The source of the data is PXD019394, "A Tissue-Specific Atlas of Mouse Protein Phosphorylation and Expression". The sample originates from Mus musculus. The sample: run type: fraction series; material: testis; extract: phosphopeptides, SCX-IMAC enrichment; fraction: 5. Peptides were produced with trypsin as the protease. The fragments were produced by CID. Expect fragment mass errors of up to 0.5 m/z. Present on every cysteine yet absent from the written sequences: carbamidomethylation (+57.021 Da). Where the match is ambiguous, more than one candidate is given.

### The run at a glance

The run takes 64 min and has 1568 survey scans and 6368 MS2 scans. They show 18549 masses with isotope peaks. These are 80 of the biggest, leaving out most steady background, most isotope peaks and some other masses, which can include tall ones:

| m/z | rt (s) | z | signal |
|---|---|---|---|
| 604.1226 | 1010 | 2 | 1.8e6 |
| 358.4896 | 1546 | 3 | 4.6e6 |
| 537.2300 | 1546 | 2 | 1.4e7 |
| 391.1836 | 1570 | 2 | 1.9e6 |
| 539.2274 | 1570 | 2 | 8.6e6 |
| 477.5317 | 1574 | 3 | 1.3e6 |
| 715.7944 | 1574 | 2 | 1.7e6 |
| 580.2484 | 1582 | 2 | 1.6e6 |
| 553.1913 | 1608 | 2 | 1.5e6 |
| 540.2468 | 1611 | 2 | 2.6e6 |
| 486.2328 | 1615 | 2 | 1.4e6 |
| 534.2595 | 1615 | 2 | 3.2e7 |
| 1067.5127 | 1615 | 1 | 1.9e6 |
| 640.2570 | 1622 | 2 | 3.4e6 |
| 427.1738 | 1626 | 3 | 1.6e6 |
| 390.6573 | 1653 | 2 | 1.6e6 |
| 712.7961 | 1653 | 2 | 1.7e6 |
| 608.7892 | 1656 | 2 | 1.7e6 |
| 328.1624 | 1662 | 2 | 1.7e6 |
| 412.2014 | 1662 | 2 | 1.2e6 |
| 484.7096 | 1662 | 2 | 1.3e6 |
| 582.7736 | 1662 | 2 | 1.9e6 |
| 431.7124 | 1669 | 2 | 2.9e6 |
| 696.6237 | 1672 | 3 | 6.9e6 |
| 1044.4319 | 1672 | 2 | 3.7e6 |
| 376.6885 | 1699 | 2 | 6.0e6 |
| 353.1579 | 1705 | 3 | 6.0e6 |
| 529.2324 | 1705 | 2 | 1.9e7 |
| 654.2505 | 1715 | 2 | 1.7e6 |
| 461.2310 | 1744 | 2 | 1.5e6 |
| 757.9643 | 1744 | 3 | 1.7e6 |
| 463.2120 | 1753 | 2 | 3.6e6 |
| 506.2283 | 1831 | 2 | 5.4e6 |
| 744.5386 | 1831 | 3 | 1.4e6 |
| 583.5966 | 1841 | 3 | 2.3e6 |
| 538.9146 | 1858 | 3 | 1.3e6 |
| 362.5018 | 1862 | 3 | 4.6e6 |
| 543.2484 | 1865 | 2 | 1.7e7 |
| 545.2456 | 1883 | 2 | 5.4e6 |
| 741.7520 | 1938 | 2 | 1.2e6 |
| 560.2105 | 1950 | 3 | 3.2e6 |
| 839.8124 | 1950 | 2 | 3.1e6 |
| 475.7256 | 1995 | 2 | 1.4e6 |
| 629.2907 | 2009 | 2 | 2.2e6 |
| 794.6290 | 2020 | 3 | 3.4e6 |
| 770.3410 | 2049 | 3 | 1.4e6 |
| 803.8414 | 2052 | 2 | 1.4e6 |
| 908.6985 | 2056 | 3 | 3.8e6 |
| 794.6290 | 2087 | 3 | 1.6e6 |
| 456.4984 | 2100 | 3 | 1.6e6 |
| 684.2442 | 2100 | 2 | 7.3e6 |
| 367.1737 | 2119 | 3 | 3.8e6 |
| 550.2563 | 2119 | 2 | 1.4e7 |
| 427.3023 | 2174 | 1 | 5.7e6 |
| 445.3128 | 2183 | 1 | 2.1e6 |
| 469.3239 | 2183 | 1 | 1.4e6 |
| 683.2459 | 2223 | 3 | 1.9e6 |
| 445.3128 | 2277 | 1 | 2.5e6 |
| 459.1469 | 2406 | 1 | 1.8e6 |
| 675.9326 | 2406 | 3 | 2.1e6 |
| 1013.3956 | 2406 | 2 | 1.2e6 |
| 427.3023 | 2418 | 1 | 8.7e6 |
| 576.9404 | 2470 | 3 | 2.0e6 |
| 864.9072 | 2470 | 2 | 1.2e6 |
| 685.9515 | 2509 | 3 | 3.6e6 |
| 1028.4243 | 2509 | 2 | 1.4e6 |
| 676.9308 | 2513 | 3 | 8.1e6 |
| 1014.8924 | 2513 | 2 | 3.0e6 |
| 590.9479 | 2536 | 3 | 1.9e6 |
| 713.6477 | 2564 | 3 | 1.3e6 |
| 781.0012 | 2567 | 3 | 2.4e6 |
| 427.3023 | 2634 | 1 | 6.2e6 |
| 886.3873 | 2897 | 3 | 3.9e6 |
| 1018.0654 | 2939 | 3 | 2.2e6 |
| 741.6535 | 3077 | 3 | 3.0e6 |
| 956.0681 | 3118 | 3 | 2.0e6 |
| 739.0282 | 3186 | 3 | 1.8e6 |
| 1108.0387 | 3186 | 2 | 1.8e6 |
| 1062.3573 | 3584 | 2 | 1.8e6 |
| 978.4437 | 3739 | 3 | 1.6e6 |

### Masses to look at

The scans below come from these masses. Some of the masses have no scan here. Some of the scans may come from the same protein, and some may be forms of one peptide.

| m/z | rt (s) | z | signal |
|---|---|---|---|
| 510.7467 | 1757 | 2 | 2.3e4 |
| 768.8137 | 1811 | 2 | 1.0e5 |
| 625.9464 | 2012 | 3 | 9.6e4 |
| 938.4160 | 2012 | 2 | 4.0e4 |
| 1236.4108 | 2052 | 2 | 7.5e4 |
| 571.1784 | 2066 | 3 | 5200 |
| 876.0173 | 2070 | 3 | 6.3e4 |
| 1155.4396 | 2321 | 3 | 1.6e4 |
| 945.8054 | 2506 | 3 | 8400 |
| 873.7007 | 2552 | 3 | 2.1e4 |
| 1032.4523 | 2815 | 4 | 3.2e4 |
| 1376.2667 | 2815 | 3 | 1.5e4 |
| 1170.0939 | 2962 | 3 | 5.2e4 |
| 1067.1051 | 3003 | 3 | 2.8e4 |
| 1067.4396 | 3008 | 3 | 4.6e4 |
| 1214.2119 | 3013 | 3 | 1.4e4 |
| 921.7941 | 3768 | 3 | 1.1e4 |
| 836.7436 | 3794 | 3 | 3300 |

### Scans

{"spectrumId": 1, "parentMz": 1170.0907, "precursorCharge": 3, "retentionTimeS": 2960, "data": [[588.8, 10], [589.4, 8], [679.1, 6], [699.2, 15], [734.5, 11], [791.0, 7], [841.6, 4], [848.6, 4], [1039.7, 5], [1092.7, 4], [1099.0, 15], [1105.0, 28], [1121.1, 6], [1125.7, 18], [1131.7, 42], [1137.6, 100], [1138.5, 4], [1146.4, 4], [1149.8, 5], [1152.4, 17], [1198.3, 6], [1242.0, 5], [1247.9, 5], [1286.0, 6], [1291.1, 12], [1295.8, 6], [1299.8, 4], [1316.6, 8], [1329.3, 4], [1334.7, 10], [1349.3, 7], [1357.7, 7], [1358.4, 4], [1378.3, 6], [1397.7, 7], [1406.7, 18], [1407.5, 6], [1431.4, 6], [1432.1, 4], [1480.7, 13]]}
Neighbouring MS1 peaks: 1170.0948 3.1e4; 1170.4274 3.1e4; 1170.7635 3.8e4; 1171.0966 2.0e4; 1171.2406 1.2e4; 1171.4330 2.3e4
Fragment ions:
- 588.8: y11++
- 699.2: y13++ +GY
- 734.5: y14++ +A
- 791.0: y15++ +L
- 848.6: y16++ +D
- 1291.1: y23++
- 1334.7: y24++ +S
- 1378.3: y25++ +S
- 1406.7: y26++ +G
- 1198.3: y22-H3PO4++
- 1242.0: y23-H3PO4++
- 1329.3: y25-H3PO4++
- 1357.7: y26-H3PO4++
- 1397.7: y26-H2O++
First choice: ASEDFFGSSSGYS[+79.9663]S[+79.9663]EDDLAGYTDSDQHSSGSR [20%]; else ASEDFFGSSS[+79.9663]GYS[+79.9663]SEDDLAGYTDSDQHSSGSR [10%]; else ASEDFFGSSS[+79.9663]GYSS[+79.9663]EDDLAGYTDSDQHSSGSR [10%]; else ASEDFFGSSSGY[+79.9663]SS[+79.9663]EDDLAGYTDSDQHSSGSR [5%]; else none of these [55%]
The fragments leave the site open.
Protein: SUN domain-containing protein 2 (Sun2, Q8BJS4), if the peptide is right

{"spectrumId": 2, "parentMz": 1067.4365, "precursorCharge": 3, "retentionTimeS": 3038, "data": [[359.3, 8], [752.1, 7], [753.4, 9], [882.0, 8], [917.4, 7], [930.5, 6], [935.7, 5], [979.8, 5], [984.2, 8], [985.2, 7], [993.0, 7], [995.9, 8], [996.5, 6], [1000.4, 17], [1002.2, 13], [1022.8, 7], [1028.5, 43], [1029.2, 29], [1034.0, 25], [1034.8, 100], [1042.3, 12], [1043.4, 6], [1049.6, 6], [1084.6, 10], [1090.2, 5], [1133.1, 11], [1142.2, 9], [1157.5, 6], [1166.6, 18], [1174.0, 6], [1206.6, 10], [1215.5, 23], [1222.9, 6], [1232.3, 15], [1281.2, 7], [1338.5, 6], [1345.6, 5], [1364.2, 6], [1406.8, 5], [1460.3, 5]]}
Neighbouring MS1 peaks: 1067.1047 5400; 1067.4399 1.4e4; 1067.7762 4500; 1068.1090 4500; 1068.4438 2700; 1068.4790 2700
Fragment ions:
- 1142.2: y19++
- 1000.4: y25+++
- 917.4: b8
- 1338.5: y11-NH3
- 935.7: y16-H3PO4++
- 993.0: y17-H3PO4++
- 1133.1: y19-H2O++
- 1166.6: y20-H3PO4++
- 1206.6: y20-H2O++
- 1222.9: y21-H3PO4++
- 753.4: b7-NH3
- 1028.5: b9-H2O or y18-H3PO4++
- 1042.3: y17++ or y9-H3PO4
- 1215.5: y20++ or b11-NH3
- 1034.8: prec-H3PO4+++
First choice: LSLNNDIFEADS[+79.9663]DSDQQSDTKEDIS[+79.9663]PR at M+1 [10%]; else LSLNNDIFEADS[+79.9663]DSDQQS[+79.9663]DTKEDISPR at M+1 [10%]; else LSLNNDIFEADSDSDQQS[+79.9663]DTKEDIS[+79.9663]PR at M+1 [5%]; else LSLNNDIFEADS[+79.9663]DS[+79.9663]DQQSDTKEDISPR at M+1 [5%]; else none of these [70%]
The fragments leave the site open.
Protein: M-phase phosphoprotein 8 (Mphosph8, Q3TYA6), if the peptide is right

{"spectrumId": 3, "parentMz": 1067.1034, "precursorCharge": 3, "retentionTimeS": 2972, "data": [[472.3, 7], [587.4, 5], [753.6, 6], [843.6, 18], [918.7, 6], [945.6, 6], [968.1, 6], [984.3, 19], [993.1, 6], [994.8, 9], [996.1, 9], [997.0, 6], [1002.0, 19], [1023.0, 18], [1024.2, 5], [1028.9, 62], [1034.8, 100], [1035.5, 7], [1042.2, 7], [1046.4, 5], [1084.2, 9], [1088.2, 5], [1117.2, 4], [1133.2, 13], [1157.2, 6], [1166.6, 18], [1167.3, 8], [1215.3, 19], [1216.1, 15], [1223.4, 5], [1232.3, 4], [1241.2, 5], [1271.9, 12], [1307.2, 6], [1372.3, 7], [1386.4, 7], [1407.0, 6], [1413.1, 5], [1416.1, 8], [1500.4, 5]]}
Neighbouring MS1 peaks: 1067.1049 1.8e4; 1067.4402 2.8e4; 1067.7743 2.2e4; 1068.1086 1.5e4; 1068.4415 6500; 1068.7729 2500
Fragment ions:
- 472.3: y4
- 587.4: y5 +D
- 945.6: y8 +TKE
- 843.6: y14++
- 984.3: y16++ +S[+79.9663]D
- 1042.2: y17++ +D
- 1215.3: y20++ +FEA
- 1271.9: y21++ +I
- 1386.4: y23++ +ND
- 1046.4: b9
- 1307.2: b22++
- 993.1: y17-H3PO4++
- 1133.2: y19-H2O++
- 1166.6: y20-H3PO4++
- 1372.3: b24-H3PO4++
- 1034.8: prec-H3PO4+++
First choice: LSLNNDIFEADS[+79.9663]DSDQQS[+79.9663]DTKEDISPR [35%]; else LSLNNDIFEADS[+79.9663]DS[+79.9663]DQQSDTKEDISPR [30%]; else LSLNNDIFEADS[+79.9663]DSDQQSDT[+79.9663]KEDISPR [5%]; else LSLNNDIFEADSDS[+79.9663]DQQS[+79.9663]DTKEDISPR [5%]; else none of these [25%]
The fragments leave the site open.
Protein: M-phase phosphoprotein 8 (Mphosph8, Q3TYA6), if the peptide is right

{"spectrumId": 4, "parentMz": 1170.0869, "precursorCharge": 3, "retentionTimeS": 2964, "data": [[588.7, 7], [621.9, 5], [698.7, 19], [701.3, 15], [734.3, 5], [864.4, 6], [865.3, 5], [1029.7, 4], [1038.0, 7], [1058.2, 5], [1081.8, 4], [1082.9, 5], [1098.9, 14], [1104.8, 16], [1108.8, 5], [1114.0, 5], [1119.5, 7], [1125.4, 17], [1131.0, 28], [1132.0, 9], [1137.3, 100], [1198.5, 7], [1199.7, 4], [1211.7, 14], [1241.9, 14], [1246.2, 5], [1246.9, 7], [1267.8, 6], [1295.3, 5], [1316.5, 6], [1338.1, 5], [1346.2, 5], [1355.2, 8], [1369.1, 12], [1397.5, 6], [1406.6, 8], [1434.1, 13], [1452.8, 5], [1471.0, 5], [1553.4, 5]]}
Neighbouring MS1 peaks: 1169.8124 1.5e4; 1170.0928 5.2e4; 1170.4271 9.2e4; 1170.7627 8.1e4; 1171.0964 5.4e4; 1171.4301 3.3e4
Fragment ions:
- 588.7: y11++
- 698.7: y13++ +GY
- 734.3: y14++ +A
- 1406.6: y26++
- 1198.5: y22-H3PO4++
- 1241.9: y23-H3PO4++
- 1369.1: y25-H2O++
- 1397.5: y26-H2O++
- 1471.0: y27-H2O++
First choice: ASEDFFGSSSGYS[+79.9663]S[+79.9663]EDDLAGYTDSDQHSSGSR [20%]; else ASEDFFGSSS[+79.9663]GYSS[+79.9663]EDDLAGYTDSDQHSSGSR [5%]; else ASEDFFGSSS[+79.9663]GYS[+79.9663]SEDDLAGYTDSDQHSSGSR [5%]; else none of these [70%]
The fragments leave the site open.
Protein: SUN domain-containing protein 2 (Sun2, Q8BJS4), if the peptide is right

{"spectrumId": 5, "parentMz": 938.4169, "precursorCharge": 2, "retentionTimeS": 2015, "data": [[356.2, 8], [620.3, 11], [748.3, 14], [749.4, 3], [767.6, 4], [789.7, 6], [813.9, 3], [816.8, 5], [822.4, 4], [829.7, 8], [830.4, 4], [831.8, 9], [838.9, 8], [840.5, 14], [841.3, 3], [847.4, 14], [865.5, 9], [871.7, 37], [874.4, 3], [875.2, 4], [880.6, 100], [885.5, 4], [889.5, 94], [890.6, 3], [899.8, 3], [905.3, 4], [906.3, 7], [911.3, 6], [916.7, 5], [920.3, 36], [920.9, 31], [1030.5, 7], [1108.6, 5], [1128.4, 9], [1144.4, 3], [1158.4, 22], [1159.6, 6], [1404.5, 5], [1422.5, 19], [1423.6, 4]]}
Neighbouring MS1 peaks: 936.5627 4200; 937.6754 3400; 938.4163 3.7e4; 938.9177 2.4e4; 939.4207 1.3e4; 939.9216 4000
Fragment ions:
- 748.3: y7
- 847.4: y8 +V
- 1158.4: y11 +PLT
- 1422.5: y13 +PS[+79.9663]
- 838.9: y15++ +SS[+79.9663]
- 874.4: y16++ +A
- 1128.4: b10
- 865.5: y16-H2O++
- 356.2: b4-H3PO4
- 620.3: b6-H3PO4
- 911.3: b8-NH3
- 1030.5: b10-H3PO4
- 889.5: prec-H3PO4++
- 749.4: y7 M+1
- 1159.6: y11 M+1
- 1423.6: y13 M+1
First choice: KASS[+79.9663]PS[+79.9663]PLTVGTAESQR [80%]; else KAS[+79.9663]SPS[+79.9663]PLTVGTAESQR [5%]
The fragments leave the site open.
Protein: mRNA-decapping enzyme 1A (Dcp1a, Q91YD3)

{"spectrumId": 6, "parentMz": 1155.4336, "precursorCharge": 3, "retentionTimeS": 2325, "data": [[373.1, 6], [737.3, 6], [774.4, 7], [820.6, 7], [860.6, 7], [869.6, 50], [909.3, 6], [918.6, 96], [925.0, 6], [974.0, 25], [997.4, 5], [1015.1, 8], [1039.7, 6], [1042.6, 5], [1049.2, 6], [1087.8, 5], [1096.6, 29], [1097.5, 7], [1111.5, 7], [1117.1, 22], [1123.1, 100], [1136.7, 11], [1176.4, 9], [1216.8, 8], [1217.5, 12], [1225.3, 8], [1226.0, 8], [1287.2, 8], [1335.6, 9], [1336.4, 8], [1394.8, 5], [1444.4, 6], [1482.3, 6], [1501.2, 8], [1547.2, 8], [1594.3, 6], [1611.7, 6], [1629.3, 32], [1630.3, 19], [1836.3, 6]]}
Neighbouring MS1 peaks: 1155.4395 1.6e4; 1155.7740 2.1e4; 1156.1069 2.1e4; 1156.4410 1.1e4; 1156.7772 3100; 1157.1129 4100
Fragment ions:
- 373.1: y3 +TPR
- 774.4: y7
- 869.6: y15++
- 918.6: y16++ +P
- 1225.3: y21++
- 1335.6: y23++ +GY
- 1015.1: b9
- 1629.3: b14
- 737.3: y14-H3PO4++
- 820.6: y15-H3PO4++
- 860.6: y15-H2O++
- 909.3: y16-H2O++
- 1087.8: y19-H2O++
- 1176.4: y21-H3PO4++
- 1394.8: y25-H3PO4++
- 974.0: y17-H2O++ or y17-NH3++
- 1136.7: y20-H2O++ or y20-NH3++
- 1123.1: prec-H3PO4+++
- 1630.3: b14 M+1
First choice: ASYQETDGYCPDLEPS[+79.9663]DS[+79.9663]EAEGEGSKETPR [45%]; else ASYQETDGYCPDLEPS[+79.9663]DSEAEGEGSKET[+79.9663]PR [15%]; else ASYQETDGYCPDLEPS[+79.9663]DSEAEGEGS[+79.9663]KETPR [15%]; else ASYQETDGYCPDLEPSDS[+79.9663]EAEGEGSKET[+79.9663]PR [5%]; else none of these [20%]
The fragments leave the site open.
Protein: Protein Jade-3 (Jade3, Q6IE82), if the peptide is right

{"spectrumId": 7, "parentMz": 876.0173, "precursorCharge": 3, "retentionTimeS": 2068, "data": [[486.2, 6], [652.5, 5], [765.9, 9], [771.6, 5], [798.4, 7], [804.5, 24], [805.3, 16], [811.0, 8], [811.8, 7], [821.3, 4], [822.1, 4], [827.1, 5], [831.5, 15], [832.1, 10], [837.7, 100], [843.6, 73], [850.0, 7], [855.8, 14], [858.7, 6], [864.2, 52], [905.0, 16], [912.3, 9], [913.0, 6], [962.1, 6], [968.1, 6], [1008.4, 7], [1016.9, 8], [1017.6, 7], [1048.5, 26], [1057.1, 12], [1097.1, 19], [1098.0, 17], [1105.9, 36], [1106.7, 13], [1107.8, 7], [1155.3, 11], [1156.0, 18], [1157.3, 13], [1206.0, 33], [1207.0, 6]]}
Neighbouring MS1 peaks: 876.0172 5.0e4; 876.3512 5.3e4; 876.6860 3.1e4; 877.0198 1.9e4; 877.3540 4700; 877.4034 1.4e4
Fragment ions:
- 486.2: y5
- 905.0: y16++
- 1105.9: y19++ +CEI
- 1155.3: y20++ +V
- 1206.0: y21++ +T
- 804.5: y21+++
- 855.8: y16-H3PO4++
- 912.3: y17-H3PO4++
- 1016.9: y18-H2O++
- 1057.1: y19-H3PO4++
- 1097.1: y19-H2O++
- 1157.3: y21-H3PO4++
- 843.6: prec-H3PO4+++
First choice: NTTVCEIS[+79.9663]SGDETS[+79.9663]DIDRPGGQK [45%]; else NTTVCEIS[+79.9663]S[+79.9663]GDETSDIDRPGGQK [25%]; else NTTVCEIS[+79.9663]SGDET[+79.9663]SDIDRPGGQK [20%]; else none of these [10%]
The fragments leave the site open.
Protein: Germ cell nuclear acidic protein (Gcna, A0A1D9BZF0)

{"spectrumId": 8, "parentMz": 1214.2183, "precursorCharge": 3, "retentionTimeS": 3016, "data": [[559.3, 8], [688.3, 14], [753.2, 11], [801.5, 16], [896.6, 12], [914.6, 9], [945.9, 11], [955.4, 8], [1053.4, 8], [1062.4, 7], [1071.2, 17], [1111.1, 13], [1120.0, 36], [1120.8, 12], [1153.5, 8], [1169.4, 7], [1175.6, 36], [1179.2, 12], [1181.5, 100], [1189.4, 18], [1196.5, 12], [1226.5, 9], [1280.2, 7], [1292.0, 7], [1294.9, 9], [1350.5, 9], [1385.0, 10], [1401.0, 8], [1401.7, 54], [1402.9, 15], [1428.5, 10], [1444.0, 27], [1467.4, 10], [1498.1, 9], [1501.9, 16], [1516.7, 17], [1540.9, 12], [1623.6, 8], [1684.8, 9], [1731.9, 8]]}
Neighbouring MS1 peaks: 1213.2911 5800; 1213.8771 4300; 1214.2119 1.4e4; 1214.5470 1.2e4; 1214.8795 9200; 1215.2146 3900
Fragment ions:
- 559.3: y5
- 688.3: y6 +E
- 801.5: y7 +L
- 914.6: y8 +L
- 1189.4: y11 +STS
- 1401.7: y13 +PD
- 1516.7: y14 +D
- 1731.9: y16 +SQ
- 1294.9: y24++
- 1444.0: y27++ +GLQ
- 1501.9: y28++ +D
- 1623.6: y30++ +NE
- 753.2: b7
- 1179.2: b11
- 955.4: b18++
- 1062.4: b20++ +SQ
- 1120.0: b21++ +D
- 1226.5: b23++ +PD
- 1684.8: b32++
- 896.6: y8-H2O
- 945.9: b18-H2O++
- 1053.4: b20-H2O++
- 1071.2: b21-H3PO4++
- 1111.1: b21-H2O++
- 1181.5: prec-H3PO4+++
- 1402.9: y13 M+1
First choice: GLGS[+79.9663]NEDGLQKLGSEDVESQDPDSTSLLESEAPR at M+1 [85%]; else none of these [15%]
Protein: E3 ubiquitin-protein ligase TRIM47 (Trim47, Q8C0E3)

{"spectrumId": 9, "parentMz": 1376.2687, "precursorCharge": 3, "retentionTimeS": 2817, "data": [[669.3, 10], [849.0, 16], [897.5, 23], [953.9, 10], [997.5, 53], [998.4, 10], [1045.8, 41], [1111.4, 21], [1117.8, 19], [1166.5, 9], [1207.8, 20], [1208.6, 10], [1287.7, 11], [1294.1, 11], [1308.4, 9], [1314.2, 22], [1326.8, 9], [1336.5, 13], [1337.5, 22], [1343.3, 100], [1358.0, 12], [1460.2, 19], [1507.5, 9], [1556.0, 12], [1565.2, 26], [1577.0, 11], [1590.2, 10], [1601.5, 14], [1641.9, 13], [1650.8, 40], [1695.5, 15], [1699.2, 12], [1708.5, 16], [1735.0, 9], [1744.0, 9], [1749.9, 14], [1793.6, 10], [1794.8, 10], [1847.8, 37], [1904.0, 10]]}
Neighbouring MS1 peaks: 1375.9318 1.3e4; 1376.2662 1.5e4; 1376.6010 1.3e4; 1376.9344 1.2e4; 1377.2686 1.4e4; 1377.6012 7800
Fragment ions:
- 997.5: y9
- 1207.8: y11 +PI
- 1336.5: y12 +E
- 849.0: y16++
- 897.5: y17++ +P
- 953.9: y18++ +L
- 1045.8: y20++ +PS
- 1111.4: y21++ +M
- 1650.8: y30++
- 1708.5: y31++ +D
- 1744.0: y32++ +A
- 1314.2: y36+++
- 1460.2: b27++
- 1749.9: b33++
- 1847.8: b35++ +PV
- 1641.9: y30-H2O++
- 1166.5: b11 or b22-H3PO4++
- 1343.3: prec-H3PO4+++
- 998.4: y9 M+1
- 1208.6: y11 M+1
First choice: ADPQDLADPQDRGDS[+79.9663]QDMPSLPGTSDEPIPSGQPVCPR at M+1 [90%]
Protein: Germ cell nuclear acidic protein (Gcna, A0A1D9BZF0)

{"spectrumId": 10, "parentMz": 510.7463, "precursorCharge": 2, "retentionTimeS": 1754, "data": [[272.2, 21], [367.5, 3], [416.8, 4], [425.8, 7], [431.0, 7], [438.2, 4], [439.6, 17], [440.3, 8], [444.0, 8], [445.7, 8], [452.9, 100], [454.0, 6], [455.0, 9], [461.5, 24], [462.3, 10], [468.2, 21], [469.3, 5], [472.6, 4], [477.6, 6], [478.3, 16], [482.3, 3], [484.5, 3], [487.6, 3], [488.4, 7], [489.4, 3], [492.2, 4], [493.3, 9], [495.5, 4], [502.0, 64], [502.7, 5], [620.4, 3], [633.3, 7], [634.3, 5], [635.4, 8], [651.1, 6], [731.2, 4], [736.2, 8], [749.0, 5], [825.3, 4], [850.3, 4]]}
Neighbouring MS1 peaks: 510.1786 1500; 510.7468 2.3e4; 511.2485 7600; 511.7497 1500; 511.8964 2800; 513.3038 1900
Fragment ions:
- 272.2: y2 +PR
- 468.2: y4 +PV
- 635.4: y5 +S[+79.9663]
- 736.2: y6 +T
- 850.3: y7 +N
- 455.0: b5-H3PO4
- 633.3: b6-NH3
- 651.1: b7-H3PO4
- 731.2: b7-H2O
- 502.0: prec-H2O++
- 469.3: y4 M+1
First choice: LGNTS[+79.9663]PVPR [85%]; else none of these [15%]
Protein: Centrosomal protein of 170 kDa protein B (Cep170b, Q80U49)

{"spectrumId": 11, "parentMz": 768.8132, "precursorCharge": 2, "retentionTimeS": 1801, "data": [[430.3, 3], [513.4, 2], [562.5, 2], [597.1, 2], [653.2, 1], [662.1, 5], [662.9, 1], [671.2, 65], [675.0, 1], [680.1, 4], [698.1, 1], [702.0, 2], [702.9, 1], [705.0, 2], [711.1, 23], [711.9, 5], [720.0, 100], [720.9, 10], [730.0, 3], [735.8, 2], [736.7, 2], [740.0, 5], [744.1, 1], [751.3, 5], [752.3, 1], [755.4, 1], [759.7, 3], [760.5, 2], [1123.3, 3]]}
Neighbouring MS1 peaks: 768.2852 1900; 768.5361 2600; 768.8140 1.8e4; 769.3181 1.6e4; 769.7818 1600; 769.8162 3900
Fragment ions:
- 1123.3: y9
- 562.5: y9++
- 513.4: y9-H3PO4++
- 720.0: prec-H3PO4++
- 759.7: prec-H2O++
First choice: GLQDGLRSS[+79.9663]S[+79.9663]NSR [10%]; else GLQDGLRS[+79.9663]S[+79.9663]SNSR [10%]; else GLQDGLRS[+79.9663]SSNS[+79.9663]R [10%]; else GLQDGLRS[+79.9663]SS[+79.9663]NSR [10%]; else none of these [60%]
The fragments leave the site open.
Protein: Guanine nucleotide-binding protein-like 1 (Gnl1, P36916), if the peptide is right

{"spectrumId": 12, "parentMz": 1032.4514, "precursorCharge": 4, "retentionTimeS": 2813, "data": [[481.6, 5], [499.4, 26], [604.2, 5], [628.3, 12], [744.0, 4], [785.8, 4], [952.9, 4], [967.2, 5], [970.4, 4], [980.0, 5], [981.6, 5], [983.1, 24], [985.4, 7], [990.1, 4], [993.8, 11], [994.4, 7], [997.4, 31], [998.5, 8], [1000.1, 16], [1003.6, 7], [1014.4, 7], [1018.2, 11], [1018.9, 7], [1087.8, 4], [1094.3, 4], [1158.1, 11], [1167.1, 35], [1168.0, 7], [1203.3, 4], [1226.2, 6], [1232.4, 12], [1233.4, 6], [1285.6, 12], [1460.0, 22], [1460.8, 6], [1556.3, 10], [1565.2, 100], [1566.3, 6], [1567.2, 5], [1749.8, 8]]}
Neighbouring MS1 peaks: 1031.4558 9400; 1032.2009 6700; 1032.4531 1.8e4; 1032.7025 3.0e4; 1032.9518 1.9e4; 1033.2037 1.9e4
Fragment ions:
- 628.3: y5
- 499.4: y9++
- 604.2: y11++ +PI
- 952.9: b17++
- 1167.1: b21++
- 1565.2: b29++
- 1158.1: b21-H2O++
- 1285.6: b24-H2O++
- 1556.3: b29-H2O++
- 997.4: y9 or y19++
- 1018.2: b19-H3PO4++ or b18++
- 1460.0: b28-H3PO4++ or b27++
First choice: ADPQDLADPQDRGDS[+79.9663]QDMPSLPGTSDEPIPSGQPVCPR at M+1 [40%]; else ADPQDLADPQDRGDSQDMPS[+79.9663]LPGTSDEPIPSGQPVCPR at M+1 [5%]; else ADPQDLADPQDRGDSQDMPSLPGTS[+79.9663]DEPIPSGQPVCPR at M+1 [5%]; else none of these [50%]
The fragments leave the site open.
Protein: Germ cell nuclear acidic protein (Gcna, A0A1D9BZF0), if the peptide is right

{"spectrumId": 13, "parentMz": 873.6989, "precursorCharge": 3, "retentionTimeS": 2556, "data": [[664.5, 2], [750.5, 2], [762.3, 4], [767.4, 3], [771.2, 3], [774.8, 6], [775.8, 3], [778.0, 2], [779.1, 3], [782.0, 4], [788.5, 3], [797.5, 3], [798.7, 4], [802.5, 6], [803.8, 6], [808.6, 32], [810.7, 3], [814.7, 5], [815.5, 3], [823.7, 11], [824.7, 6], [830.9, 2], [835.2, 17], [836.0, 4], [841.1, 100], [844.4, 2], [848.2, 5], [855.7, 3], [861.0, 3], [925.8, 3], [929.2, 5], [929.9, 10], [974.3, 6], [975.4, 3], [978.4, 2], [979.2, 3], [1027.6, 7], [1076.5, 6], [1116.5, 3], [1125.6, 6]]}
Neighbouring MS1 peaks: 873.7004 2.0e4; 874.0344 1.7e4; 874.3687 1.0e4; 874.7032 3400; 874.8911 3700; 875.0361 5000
Fragment ions:
- 762.3: y6
- 974.3: y8 +PD
- 848.2: b8
- 823.7: b15++
- 1125.6: b21-H3PO4++
- 841.1: prec-H3PO4+++
First choice: LPGMS[+79.9663]PANPSLHS[+79.9663]PVPDVSHS[+79.9663]PR [50%]; else LPGMS[+79.9663]PANPS[+79.9663]LHSPVPDVSHS[+79.9663]PR [15%]; else LPGMS[+79.9663]PANPSLHS[+79.9663]PVPDVS[+79.9663]HSPR [10%]; else none of these [25%]
The fragments leave the site open.
Protein: Mediator of RNA polymerase II transcription subunit 14 (Med14, A2ABV5), if the peptide is right

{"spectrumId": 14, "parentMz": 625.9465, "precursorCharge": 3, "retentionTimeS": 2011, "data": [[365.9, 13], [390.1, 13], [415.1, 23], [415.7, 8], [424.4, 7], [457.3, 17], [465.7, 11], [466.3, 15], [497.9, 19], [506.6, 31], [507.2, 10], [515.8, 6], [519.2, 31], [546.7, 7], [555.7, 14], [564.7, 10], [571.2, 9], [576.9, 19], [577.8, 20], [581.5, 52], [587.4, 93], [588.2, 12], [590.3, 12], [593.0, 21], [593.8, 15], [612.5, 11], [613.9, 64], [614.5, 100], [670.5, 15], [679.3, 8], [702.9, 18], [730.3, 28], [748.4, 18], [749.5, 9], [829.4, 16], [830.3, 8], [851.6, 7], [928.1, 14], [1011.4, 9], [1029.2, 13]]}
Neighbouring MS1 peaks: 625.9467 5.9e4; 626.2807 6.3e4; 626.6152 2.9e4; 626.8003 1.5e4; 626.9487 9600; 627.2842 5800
Fragment ions:
- 390.1: y3 +SQR
- 519.2: y4 +E
- 590.3: y5 +A
- 748.4: y7 +GT
- 424.4: y8++ +V
- 928.1: b8
- 1029.2: b9 +T
- 564.7: b10++ +V
- 679.3: b13++ +GTA
- 851.6: b16++ +ESQ
- 730.3: y7-H2O
- 614.5: y12-H3PO4++
- 702.9: y13-H2O++
- 1011.4: b9-H2O
- 515.8: b10-H3PO4++
- 555.7: b10-H2O++
- 670.5: b13-H2O++
- 466.3: b9-H3PO4++ or y9-NH3++
- 749.5: y7 M+1
First choice: KASS[+79.9663]PS[+79.9663]PLTVGTAESQR [65%]; else KAS[+79.9663]SPS[+79.9663]PLTVGTAESQR [20%]; else KAS[+79.9663]S[+79.9663]PSPLTVGTAESQR [10%]
The fragments leave the site open.
Protein: mRNA-decapping enzyme 1A (Dcp1a, Q91YD3)

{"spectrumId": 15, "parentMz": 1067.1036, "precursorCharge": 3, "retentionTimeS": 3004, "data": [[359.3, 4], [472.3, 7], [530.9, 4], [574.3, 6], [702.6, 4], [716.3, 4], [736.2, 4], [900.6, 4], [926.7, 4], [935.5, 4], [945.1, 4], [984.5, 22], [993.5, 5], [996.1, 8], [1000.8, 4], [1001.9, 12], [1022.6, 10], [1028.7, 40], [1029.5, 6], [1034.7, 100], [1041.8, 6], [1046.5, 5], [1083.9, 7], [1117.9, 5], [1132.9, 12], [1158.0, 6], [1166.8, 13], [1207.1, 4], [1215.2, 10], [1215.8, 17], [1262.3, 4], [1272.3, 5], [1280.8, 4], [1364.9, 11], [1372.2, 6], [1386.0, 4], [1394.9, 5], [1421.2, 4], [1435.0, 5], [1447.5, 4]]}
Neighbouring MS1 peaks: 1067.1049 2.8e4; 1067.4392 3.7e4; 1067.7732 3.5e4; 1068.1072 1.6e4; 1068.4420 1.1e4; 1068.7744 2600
Fragment ions:
- 359.3: y3 +SPR
- 472.3: y4 +I
- 716.3: y6 +ED
- 530.9: y9++ +DTK
- 574.3: y10++ +S
- 702.6: y12++ +QQ
- 984.5: y16++
- 1041.8: y17++ +D
- 1215.8: y20++ +FEA
- 1272.3: y21++ +I
- 1046.5: b9
- 1364.9: b23++
- 1421.2: b24++ +I
- 935.5: y16-H3PO4++
- 1028.7: y18-H3PO4++
- 1132.9: y19-H2O++
- 1166.8: y20-H3PO4++
- 1280.8: y22-H3PO4++
- 1394.9: y24-H3PO4++
- 1372.2: b24-H3PO4++
- 1034.7: prec-H3PO4+++
First choice: LSLNNDIFEADS[+79.9663]DS[+79.9663]DQQSDTKEDISPR [70%]; else LSLNNDIFEADS[+79.9663]DSDQQS[+79.9663]DTKEDISPR [10%]; else LSLNNDIFEADSDS[+79.9663]DQQS[+79.9663]DTKEDISPR [10%]
The fragments leave the site open.
Protein: M-phase phosphoprotein 8 (Mphosph8, Q3TYA6)

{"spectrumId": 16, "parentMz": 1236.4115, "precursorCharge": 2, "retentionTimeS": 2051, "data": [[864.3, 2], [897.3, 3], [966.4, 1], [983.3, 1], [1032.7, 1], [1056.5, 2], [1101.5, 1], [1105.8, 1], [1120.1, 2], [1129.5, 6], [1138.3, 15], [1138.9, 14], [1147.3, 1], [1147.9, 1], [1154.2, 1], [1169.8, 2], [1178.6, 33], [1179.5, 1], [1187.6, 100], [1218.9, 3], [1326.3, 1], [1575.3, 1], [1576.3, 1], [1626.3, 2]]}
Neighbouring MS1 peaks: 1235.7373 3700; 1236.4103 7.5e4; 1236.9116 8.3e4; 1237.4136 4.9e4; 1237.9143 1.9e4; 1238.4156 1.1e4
Fragment ions:
- 897.3: b8
- 1129.5: y11-NH3
- 966.4: b9-H3PO4
- 1187.6: prec-H3PO4++
First choice: [+42.0106]-MHGHGGYDS[+79.9663]DFS[+79.9663]DDEQGGGSSK [55%]; else [+42.0106]-MHGHGGYDS[+79.9663]DFSDDEQGGGS[+79.9663]SK [15%]; else [+42.0106]-MHGHGGYDS[+79.9663]DFSDDEQGGGSS[+79.9663]K [15%]; else none of these [15%]
The fragments leave the site open.
Protein: Protein FRA10AC1 homolog (Fra10ac1, Q8BP78)

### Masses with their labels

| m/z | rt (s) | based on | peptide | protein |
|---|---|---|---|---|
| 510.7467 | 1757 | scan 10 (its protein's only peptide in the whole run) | LGNTS[+79.9663]PVPR | Cep170b (rests on one peptide) |
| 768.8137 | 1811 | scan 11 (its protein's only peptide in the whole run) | GLQDGLRSS[+79.9663]S[+79.9663]NSR (only a guess) | Gnl1, if the peptide is right (rests on one peptide) |
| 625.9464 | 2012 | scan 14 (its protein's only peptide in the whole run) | KASS[+79.9663]PS[+79.9663]PLTVGTAESQR (site uncertain) | Dcp1a (rests on one peptide) |
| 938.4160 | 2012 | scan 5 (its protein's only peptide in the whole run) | KASS[+79.9663]PS[+79.9663]PLTVGTAESQR (site uncertain) | Dcp1a (rests on one peptide) |
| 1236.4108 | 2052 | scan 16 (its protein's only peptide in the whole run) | [+42.0106]-MHGHGGYDS[+79.9663]DFS[+79.9663]DDEQGGGSSK (site uncertain) | Fra10ac1 (rests on one peptide) |
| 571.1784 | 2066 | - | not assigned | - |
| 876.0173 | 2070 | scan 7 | NTTVCEIS[+79.9663]SGDETS[+79.9663]DIDRPGGQK (site uncertain) | Gcna |
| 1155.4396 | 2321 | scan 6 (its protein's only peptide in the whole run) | ASYQETDGYCPDLEPS[+79.9663]DS[+79.9663]EAEGEGSKETPR (only a guess) | Jade3, if the peptide is right (rests on one peptide) |
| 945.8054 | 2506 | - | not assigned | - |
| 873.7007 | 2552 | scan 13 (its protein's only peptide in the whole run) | LPGMS[+79.9663]PANPSLHS[+79.9663]PVPDVSHS[+79.9663]PR (uncertain) | Med14, if the peptide is right (rests on one peptide) |
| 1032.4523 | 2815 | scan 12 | ADPQDLADPQDRGDS[+79.9663]QDMPSLPGTSDEPIPSGQPVCPR at M+1 (only a guess) | Gcna, if the peptide is right |
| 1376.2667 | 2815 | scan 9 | ADPQDLADPQDRGDS[+79.9663]QDMPSLPGTSDEPIPSGQPVCPR at M+1 | Gcna |
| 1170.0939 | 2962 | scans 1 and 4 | ASEDFFGSSSGYS[+79.9663]S[+79.9663]EDDLAGYTDSDQHSSGSR (only a guess) | Sun2, if the peptide is right |
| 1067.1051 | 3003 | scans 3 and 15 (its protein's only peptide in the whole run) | LSLNNDIFEADS[+79.9663]DS[+79.9663]DQQSDTKEDISPR (site uncertain) | Mphosph8 (rests on one peptide) |
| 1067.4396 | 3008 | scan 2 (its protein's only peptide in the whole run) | LSLNNDIFEADS[+79.9663]DSDQQSDTKEDIS[+79.9663]PR at M+1 (only a guess) | Mphosph8, if the peptide is right (rests on one peptide) |
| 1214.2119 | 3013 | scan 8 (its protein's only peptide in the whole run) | GLGS[+79.9663]NEDGLQKLGSEDVESQDPDSTSLLESEAPR at M+1 | Trim47 (rests on one peptide) |
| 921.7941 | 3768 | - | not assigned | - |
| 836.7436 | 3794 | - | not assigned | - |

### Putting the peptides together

- Scans 7 and 9: 2 peptides of Germ cell nuclear acidic protein (Gcna, A0A1D9BZF0). These scans cover residues 83-105 and 435-472 of its 507 residues. Scan 12 may belong here too.